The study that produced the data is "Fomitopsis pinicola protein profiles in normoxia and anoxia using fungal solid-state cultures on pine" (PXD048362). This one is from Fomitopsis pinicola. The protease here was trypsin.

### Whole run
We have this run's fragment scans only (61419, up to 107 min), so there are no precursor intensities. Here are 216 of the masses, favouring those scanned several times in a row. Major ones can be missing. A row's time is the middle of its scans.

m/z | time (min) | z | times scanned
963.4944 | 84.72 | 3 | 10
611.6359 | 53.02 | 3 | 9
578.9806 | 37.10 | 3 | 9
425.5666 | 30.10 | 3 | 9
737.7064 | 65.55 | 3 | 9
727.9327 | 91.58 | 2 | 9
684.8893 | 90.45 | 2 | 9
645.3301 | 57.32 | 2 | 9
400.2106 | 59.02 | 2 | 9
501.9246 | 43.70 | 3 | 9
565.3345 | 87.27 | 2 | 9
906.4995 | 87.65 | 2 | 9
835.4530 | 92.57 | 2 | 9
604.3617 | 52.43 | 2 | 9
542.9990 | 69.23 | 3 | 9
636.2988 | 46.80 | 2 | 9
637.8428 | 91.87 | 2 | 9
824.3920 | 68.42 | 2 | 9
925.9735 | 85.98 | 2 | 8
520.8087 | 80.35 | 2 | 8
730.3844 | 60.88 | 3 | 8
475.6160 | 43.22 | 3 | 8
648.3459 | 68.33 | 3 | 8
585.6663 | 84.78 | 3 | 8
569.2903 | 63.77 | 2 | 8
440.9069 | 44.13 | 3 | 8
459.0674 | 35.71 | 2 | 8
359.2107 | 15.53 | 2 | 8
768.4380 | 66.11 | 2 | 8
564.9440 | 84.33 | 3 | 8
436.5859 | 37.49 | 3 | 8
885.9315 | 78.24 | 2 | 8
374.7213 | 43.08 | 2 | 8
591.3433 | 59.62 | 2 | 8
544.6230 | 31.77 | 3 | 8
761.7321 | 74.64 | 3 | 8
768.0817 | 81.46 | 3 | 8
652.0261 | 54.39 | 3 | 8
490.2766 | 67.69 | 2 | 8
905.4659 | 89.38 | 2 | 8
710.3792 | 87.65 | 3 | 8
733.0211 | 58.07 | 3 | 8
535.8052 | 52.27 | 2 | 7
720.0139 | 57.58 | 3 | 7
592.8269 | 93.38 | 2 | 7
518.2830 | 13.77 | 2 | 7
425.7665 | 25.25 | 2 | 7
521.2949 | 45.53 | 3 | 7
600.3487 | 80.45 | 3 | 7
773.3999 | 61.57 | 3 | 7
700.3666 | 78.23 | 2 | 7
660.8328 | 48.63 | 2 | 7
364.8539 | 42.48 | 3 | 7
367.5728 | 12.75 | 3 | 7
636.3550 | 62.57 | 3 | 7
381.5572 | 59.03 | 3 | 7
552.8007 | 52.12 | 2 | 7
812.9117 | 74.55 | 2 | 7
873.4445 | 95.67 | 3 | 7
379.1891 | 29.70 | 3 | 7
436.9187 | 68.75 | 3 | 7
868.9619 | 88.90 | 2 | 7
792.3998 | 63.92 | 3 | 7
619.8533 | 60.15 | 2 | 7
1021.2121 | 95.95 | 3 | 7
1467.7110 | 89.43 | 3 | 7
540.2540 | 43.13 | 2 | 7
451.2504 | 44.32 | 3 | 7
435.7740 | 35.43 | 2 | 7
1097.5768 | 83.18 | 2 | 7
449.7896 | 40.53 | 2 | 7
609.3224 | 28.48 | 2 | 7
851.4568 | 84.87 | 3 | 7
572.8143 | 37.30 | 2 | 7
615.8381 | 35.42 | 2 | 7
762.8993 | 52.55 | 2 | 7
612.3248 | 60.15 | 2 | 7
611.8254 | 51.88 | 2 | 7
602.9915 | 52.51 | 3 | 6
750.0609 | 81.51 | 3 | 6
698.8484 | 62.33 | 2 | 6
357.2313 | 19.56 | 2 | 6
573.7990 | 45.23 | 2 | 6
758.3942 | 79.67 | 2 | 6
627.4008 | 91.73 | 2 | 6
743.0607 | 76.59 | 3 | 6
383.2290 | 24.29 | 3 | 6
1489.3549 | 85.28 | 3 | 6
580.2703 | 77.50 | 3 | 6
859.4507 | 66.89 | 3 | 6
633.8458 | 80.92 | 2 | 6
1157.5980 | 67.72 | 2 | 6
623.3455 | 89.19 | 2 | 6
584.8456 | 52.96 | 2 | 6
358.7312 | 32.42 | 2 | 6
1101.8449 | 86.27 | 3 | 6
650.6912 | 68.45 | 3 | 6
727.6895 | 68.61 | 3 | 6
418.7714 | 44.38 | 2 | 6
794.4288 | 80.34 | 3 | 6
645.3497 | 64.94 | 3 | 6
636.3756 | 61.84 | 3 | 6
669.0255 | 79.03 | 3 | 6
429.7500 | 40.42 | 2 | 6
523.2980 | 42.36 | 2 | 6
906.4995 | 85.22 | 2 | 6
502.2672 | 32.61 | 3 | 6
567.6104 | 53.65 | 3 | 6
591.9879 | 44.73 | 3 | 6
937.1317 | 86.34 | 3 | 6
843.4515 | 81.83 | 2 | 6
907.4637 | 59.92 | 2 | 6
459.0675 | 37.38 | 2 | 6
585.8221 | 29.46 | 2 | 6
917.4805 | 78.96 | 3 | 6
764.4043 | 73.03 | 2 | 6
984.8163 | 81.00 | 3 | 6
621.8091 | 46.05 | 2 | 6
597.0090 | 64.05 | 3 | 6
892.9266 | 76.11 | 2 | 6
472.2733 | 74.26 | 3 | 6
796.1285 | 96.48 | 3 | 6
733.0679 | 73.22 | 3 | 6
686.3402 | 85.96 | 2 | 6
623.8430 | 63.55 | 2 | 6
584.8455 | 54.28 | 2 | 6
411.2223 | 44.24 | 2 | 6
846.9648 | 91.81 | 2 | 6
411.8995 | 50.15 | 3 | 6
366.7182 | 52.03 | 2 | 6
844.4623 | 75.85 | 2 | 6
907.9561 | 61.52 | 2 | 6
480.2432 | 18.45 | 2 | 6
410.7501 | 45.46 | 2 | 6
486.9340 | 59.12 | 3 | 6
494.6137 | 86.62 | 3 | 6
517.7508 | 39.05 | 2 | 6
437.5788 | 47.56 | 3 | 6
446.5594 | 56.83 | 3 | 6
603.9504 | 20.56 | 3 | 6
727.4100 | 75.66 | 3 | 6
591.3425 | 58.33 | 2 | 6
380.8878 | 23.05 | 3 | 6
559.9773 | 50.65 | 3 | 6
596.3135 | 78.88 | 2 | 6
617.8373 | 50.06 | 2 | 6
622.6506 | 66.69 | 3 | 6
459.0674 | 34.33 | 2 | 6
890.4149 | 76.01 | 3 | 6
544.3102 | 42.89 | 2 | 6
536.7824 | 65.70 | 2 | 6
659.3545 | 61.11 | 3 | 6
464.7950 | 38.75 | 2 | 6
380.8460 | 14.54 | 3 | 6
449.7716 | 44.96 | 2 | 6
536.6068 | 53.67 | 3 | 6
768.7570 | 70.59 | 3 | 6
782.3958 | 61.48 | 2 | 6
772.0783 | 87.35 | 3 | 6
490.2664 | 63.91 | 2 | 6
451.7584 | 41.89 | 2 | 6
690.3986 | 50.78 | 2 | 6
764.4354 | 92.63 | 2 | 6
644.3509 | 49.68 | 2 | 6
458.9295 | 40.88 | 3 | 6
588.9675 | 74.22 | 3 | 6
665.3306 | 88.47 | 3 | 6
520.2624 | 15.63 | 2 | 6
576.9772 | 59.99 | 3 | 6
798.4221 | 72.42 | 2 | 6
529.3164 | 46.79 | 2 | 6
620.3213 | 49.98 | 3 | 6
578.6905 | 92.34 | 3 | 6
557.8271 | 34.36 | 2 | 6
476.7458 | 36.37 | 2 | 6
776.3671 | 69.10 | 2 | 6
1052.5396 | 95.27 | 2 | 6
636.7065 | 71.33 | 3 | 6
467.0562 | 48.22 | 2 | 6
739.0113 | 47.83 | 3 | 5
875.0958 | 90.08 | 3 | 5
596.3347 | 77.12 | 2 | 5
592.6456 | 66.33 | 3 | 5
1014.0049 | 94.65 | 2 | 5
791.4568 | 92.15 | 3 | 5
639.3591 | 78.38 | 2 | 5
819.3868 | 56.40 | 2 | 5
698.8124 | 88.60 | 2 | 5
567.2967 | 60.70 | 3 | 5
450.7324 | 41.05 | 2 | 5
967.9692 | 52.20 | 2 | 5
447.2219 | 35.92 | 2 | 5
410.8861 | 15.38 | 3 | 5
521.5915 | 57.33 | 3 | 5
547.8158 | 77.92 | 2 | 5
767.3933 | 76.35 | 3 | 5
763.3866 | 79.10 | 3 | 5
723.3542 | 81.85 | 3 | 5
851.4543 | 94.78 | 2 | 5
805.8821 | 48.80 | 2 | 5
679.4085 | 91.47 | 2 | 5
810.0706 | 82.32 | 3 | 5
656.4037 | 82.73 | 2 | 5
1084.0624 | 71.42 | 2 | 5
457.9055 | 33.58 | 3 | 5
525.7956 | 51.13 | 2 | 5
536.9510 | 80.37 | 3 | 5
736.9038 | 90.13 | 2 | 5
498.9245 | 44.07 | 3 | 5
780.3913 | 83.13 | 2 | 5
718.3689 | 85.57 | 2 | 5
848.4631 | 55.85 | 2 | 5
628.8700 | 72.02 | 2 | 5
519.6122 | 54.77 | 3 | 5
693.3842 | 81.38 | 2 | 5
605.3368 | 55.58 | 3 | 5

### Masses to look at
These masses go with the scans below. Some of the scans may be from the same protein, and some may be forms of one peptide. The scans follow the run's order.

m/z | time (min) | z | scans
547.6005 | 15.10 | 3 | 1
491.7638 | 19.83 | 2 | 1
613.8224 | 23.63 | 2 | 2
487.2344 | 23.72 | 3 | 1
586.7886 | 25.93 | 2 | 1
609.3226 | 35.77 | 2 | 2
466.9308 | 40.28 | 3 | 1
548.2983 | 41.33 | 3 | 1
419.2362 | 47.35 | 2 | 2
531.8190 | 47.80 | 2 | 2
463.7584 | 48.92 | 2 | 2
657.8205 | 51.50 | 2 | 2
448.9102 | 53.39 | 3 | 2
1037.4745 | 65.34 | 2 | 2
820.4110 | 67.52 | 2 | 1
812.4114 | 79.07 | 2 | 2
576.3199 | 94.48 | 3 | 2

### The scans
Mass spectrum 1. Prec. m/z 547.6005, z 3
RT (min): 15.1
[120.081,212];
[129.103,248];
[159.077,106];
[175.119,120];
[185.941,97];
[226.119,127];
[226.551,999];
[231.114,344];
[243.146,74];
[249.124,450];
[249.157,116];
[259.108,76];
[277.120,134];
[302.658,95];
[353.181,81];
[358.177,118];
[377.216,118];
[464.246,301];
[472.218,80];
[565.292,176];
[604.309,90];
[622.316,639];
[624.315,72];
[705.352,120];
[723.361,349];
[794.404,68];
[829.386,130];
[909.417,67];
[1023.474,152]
Assignment: EFVNKNDATGTSTTR
How sure: 0.99
Alternatives: n/a
Fragment matches: 622.316 y6 | 249.124 a2 | 723.361 y7 | 464.246 y4 | 120.081 immonium F | 565.292 y5 | 1023.474 y10 | 277.120 b2 | 829.386 b7-H2O | 175.119 y1 | 705.352 y7-H2O | 358.177 b3-H2O | 377.216 y3 | 159.077 internal TG | 302.658 y6-H2O 2+ | 604.309 y6-H2O | 353.181 y7-H2O 2+ | 472.218 b4-H2O | 259.108 b2-H2O | 243.146 internal NK | 794.404 y8 | 909.417 y9

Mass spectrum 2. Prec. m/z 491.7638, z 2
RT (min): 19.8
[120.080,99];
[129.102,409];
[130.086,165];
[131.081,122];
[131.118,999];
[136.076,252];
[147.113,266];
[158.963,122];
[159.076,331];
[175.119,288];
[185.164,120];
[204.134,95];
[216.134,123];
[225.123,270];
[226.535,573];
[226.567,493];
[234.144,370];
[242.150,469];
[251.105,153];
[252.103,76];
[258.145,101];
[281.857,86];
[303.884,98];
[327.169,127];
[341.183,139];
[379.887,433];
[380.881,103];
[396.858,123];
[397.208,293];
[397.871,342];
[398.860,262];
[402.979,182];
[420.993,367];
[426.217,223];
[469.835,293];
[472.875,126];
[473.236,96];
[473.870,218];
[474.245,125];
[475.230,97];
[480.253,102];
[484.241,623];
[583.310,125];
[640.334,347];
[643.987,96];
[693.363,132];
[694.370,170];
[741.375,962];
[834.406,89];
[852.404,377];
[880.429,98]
Assignment: LQTGVSYSK
How sure: 0.99
Alternatives: n/a
Fragment matches: 741.375 y7 | 484.241 y4 | 242.150 b2 | 129.102 y1-H2O | 852.404 y8-NH3 | 234.144 y2 | 640.334 y6 | 397.208 y3 | 225.123 b2-NH3 | 147.113 y1 | 136.076 immonium Y | 426.217 y8-H2O 2+ | 130.086 y1-NH3 | 583.310 y5 | 216.134 y2-H2O | 258.145 internal TGV

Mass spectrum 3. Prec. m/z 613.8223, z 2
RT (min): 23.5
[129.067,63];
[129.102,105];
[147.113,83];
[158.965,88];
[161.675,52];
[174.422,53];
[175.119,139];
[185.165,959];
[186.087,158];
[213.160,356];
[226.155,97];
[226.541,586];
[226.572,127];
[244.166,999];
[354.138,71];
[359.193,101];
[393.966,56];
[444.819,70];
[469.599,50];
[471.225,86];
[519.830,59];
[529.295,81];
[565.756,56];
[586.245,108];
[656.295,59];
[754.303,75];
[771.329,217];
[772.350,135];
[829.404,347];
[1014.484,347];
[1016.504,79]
Assignment: LVGQGGADAVDPK
How sure: 0.99
Alternatives: n/a
Fragment matches: 244.166 y2 | 185.165 a2 | 213.160 b2 | 1014.484 y11 | 829.404 y9 | 186.087 internal GQ | 129.102 y1-H2O | 359.193 y3 | 226.155 y2-H2O | 147.113 y1 | 529.295 y5 | 129.067 internal GA

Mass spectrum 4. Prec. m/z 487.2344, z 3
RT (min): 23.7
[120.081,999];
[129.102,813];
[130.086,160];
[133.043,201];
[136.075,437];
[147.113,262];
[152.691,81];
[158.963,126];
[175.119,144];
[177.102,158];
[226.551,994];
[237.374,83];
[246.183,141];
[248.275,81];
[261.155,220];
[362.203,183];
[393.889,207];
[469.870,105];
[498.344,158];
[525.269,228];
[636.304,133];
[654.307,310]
Assignment: LKEAC[Carbamidomethyl]GFEYTNK
How sure: 0.90
Alternatives: n/a
Fragment matches: 120.081 immonium F | 129.102 y1-H2O | 136.075 immonium Y | 654.307 y5 | 147.113 y1 | 525.269 y4 | 261.155 y2 | 133.043 immonium C(cam) | 362.203 y3 | 130.086 y1-NH3 | 636.304 y5-H2O

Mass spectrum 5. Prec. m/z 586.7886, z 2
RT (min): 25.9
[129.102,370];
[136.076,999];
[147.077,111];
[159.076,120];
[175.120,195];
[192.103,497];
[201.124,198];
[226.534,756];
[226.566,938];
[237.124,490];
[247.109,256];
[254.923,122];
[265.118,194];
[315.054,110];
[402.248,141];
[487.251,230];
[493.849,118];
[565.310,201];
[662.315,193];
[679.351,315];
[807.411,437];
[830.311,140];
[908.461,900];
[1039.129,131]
Assignment: YTTGANYINR
How sure: 0.99
Alternatives: n/a
Fragment matches: 136.076 immonium Y | 908.461 y8 | 237.124 a2 | 807.411 y7 | 679.351 y5 | 247.109 b2-H2O | 565.310 y4 | 175.120 y1 | 265.118 b2 | 662.315 y5-NH3 | 402.248 y3 | 159.076 internal TG

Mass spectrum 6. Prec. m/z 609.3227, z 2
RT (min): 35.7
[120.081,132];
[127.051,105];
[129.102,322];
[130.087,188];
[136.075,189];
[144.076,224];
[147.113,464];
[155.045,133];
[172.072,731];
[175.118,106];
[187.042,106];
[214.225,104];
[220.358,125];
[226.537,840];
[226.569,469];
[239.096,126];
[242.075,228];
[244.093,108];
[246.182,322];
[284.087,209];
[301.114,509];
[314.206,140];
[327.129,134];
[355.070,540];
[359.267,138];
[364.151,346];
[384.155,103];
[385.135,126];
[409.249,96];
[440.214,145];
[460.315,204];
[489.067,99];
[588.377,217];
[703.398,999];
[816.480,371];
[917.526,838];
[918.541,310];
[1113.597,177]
Assignment: NGETIDQTLVK
How sure: 0.99
Alternatives: n/a
Fragment matches: 703.398 y6 | 917.526 y8 | 172.072 b2 | 301.114 b3 | 147.113 y1 | 816.480 y7 | 129.102 y1-H2O | 246.182 y2 | 144.076 a2 | 588.377 y5 | 284.087 b3-NH3 | 460.315 y4 | 130.087 y1-NH3 | 314.206 internal TLV | 359.267 y3 | 155.045 b2-NH3 | 385.135 b4-NH3 | 244.093 internal DQ | 384.155 b4-H2O

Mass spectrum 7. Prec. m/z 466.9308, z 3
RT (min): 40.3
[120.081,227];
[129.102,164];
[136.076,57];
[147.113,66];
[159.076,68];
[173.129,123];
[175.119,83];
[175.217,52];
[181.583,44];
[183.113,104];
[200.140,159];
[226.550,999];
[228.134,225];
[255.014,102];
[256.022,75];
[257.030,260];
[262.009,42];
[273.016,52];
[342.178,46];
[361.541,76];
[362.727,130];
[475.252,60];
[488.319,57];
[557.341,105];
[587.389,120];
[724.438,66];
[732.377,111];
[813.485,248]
Assignment: INLNMPIKAEQK
How sure: 0.90
Alternatives: n/a
Fragment matches: 813.485 y7 | 228.134 b2 | 129.102 y1-H2O | 200.140 a2 | 147.113 y1 | 475.252 y4

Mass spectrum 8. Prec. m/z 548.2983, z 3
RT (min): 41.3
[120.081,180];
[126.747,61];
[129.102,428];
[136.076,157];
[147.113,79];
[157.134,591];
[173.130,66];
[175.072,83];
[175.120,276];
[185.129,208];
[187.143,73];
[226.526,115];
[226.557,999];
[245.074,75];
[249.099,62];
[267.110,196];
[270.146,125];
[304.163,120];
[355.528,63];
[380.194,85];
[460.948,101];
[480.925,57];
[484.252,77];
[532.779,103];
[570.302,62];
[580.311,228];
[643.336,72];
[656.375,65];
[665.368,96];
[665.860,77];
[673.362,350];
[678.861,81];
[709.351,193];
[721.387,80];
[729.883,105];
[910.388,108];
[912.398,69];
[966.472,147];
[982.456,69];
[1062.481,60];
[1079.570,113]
Assignment: AIEHLLEKEYIER
How sure: 0.99
Alternatives: n/a
Fragment matches: 157.134 a2 | 175.120 y1 | 580.311 y4 | 185.129 b2 | 709.351 y5 | 136.076 immonium Y | 304.163 y2 | 1079.570 y8 | 729.883 y11 2+ | 665.368 y10 2+ | 380.194 internal IEH

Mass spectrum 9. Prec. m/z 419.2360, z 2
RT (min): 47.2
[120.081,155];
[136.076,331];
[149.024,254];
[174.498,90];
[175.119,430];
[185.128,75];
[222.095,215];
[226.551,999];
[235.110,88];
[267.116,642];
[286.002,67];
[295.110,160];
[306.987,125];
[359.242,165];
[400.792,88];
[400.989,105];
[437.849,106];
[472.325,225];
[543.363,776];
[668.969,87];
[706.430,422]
Assignment: MYALLAR
How sure: 0.95
Alternatives: n/a
Fragment matches: 543.363 y5 | 267.116 a2 | 175.119 y1 | 706.430 y6 | 136.076 immonium Y | 472.325 y4 | 359.242 y3 | 295.110 b2 | 235.110 internal YA | 185.128 internal AL

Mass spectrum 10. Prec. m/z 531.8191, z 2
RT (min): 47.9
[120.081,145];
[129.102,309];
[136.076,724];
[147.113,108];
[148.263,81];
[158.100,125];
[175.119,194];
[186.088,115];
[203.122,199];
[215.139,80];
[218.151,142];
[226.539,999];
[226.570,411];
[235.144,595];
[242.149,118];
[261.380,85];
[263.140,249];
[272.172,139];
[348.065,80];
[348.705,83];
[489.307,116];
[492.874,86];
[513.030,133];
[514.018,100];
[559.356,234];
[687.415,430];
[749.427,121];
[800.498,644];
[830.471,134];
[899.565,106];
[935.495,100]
Assignment: YVIQATIVR
How sure: 0.99
Alternatives: n/a
Fragment matches: 136.076 immonium Y | 800.498 y7 | 235.144 a2 | 687.415 y6 | 263.140 b2 | 559.356 y5 | 175.119 y1 | 242.149 internal IQ | 899.565 y8 | 215.139 internal TI

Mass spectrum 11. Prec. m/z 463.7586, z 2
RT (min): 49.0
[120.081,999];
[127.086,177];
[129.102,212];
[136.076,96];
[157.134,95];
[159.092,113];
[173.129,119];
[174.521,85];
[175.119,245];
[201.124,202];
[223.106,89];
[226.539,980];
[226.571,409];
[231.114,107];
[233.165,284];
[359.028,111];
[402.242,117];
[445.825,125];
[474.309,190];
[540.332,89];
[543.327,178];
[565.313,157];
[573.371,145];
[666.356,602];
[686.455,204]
Assignment: LFTYLNR
How sure: 0.95
Alternatives: n/a
Fragment matches: 120.081 immonium F | 666.356 y5 | 233.165 a2 | 175.119 y1 | 565.313 y4 | 402.242 y3 | 136.076 immonium Y

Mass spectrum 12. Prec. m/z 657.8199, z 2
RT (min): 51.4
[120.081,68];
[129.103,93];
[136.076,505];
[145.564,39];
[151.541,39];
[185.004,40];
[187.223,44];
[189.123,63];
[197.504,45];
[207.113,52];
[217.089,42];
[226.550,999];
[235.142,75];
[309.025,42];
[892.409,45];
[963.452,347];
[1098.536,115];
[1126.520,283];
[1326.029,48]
Assignment: VDGTRDTFAYVA
How sure: 0.90
Alternatives: n/a
Fragment matches: 136.076 immonium Y | 963.452 b9 | 1126.520 b10 | 120.081 immonium F | 189.123 y2 | 892.409 b8

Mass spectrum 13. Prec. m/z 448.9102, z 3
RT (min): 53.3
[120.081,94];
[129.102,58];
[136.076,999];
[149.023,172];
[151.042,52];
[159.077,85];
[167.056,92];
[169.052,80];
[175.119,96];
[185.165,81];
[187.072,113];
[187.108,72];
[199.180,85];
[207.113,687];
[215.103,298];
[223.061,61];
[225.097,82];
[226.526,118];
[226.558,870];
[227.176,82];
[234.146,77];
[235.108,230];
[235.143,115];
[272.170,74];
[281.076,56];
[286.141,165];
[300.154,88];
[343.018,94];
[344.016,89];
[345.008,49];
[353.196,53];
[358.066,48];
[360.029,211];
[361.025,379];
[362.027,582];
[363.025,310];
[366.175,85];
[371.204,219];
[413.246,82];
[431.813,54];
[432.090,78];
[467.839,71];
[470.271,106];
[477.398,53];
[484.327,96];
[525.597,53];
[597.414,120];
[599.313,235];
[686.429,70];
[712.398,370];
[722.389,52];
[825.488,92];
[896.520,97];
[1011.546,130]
Assignment: AYVDALLEVHSK
How sure: 0.99
Alternatives: n/a
Fragment matches: 136.076 immonium Y | 207.113 a2 | 712.398 y6 | 599.313 y5 | 235.108 b2 | 371.204 y3 | 286.141 internal VDA | 1011.546 y9 | 470.271 y4 | 896.520 y8 | 825.488 y7 | 300.154 internal DAL | 366.175 internal EVH | 413.246 y7 2+ | 234.146 y2 | 129.102 y1-H2O | 353.196 y3-H2O

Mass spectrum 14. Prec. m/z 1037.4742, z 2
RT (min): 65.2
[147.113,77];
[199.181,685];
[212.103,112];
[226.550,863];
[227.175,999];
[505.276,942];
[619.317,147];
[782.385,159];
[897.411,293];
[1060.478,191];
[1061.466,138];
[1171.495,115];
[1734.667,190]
Assignment: ILISDDNDQYDYNPNFK
How sure: 0.99
Alternatives: n/a
Fragment matches: 227.175 b2 | 505.276 y4 | 199.181 a2 | 897.411 y7 | 1060.478 y8 | 1734.667 y14 | 782.385 y6 | 619.317 y5 | 1171.495 y9-NH3 | 212.103 internal NP | 147.113 y1

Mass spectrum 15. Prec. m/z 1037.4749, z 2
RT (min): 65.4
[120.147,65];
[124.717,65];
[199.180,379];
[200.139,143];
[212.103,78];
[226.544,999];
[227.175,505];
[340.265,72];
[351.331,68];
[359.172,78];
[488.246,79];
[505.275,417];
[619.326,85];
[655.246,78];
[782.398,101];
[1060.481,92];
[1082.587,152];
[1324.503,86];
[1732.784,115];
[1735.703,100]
The same precursor as scan 14 and at about the same time. The peaks in common include that scan's b2, y4, y5, y6 and y8.
Assignment: ILISDDNDQYDYNPNFK
How sure: 0.90
Alternatives: n/a
Fragment matches: 227.175 b2 | 505.275 y4 | 199.180 a2 | 782.398 y6 | 1060.481 y8 | 619.326 y5 | 488.246 y4-NH3 | 359.172 internal PNF | 212.103 internal NP | 340.265 b3

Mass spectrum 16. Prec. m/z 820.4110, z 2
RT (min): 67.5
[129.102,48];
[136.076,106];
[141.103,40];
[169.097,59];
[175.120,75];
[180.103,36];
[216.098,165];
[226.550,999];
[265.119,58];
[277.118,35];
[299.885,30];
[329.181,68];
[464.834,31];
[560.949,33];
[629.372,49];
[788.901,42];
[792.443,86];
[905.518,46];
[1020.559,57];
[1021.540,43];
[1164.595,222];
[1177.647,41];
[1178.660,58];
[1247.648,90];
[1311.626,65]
Assignment: TNLM[Oxidation]GSDLYNNLIR
How sure: 0.99
Alternatives: n/a
Fragment matches: 1164.595 y10 | 216.098 b2 | 136.076 immonium Y | 792.443 y6 | 175.120 y1 | 329.181 b3 | 1311.626 y11 | 1020.559 y8 | 629.372 y5 | 905.518 y7

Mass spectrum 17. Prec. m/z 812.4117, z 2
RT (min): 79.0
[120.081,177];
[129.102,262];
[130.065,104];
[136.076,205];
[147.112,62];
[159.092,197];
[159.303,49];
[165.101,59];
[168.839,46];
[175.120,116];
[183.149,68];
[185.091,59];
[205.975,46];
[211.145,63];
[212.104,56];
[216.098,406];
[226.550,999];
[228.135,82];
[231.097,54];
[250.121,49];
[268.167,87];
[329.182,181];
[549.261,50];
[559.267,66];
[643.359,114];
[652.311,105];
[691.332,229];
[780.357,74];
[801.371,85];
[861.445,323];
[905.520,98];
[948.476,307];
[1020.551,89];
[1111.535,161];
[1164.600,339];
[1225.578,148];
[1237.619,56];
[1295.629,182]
Relative to scan 16, the neutral mass is about 16.00 Da lighter. The peaks in common include that scan's b2, b3, y1, y7, y8 and y10.
Assignment: TNLMGSDLYNNLIR
How sure: 0.90
Alternatives: n/a
Fragment matches: 216.098 b2 | 1164.600 y10 | 136.076 immonium Y | 329.182 b3 | 175.120 y1 | 905.520 y7 | 1020.551 y8

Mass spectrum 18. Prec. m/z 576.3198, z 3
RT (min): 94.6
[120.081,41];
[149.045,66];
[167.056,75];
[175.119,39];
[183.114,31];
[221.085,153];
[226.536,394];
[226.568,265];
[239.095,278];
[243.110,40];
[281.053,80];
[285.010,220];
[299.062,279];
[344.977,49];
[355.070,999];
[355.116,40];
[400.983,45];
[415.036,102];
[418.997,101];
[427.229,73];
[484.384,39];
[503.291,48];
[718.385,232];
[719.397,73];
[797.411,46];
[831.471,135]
Assignment: NQALIQEVISQISQR
How sure: 0.99
Alternatives: n/a
Fragment matches: 718.385 y6 | 831.471 y7 | 427.229 b4 | 503.291 y4 | 797.411 b7 | 243.110 b2 | 175.119 y1

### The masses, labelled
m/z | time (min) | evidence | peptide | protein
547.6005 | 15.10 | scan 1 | EFVNKNDATGTSTTR | Cullin-1 (S8E0W2)
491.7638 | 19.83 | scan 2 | LQTGVSYSK | Cullin-1 (S8E0W2)
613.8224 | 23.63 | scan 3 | LVGQGGADAVDPK | Cullin-1 (S8E0W2)
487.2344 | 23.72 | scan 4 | LKEAC[Carbamidomethyl]GFEYTNK | Cullin-1 (S8E0W2)
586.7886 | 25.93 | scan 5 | YTTGANYINR | Cullin-1 (S8E0W2)
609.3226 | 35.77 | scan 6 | NGETIDQTLVK | Cullin-1 (S8E0W2)
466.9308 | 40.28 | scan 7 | INLNMPIKAEQK | Cullin-1 (S8E0W2)
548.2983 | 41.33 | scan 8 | AIEHLLEKEYIER | Cullin-1 (S8E0W2)
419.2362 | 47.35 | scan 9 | MYALLAR | Cullin-1 (S8E0W2)
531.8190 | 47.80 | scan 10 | YVIQATIVR | Cullin-1 (S8E0W2)
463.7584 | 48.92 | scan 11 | LFTYLNR | Cullin-1 (S8E0W2)
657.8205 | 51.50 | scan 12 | VDGTRDTFAYVA | Cullin-1 (S8E0W2)
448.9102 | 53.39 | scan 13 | AYVDALLEVHSK | Cullin-1 (S8E0W2)
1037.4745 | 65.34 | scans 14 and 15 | ILISDDNDQYDYNPNFK | Cullin-1 (S8E0W2)
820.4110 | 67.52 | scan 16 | TNLM[Oxidation]GSDLYNNLIR | Cullin-1 (S8E0W2)
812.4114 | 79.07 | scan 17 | TNLMGSDLYNNLIR | Cullin-1 (S8E0W2)
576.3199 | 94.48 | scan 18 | NQALIQEVISQISQR | Cullin-1 (S8E0W2)

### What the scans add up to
- Scans 1, 2, 3, 4, 5, 6, 7, 8, 9, 10, 11, 12, 13, 14, 15, 16, 17 and 18: 16 peptides of Cullin-1 (FOMPIDRAFT_1024606, S8E0W2, Fomitopsis schrenkii). These scans cover residues 34-42, 71-84, 116-132, 185-195, 313-319, 346-370, 395-409, 484-495, 642-658, 664-675, 691-699, 709-723 and 734-758 of its 758 residues.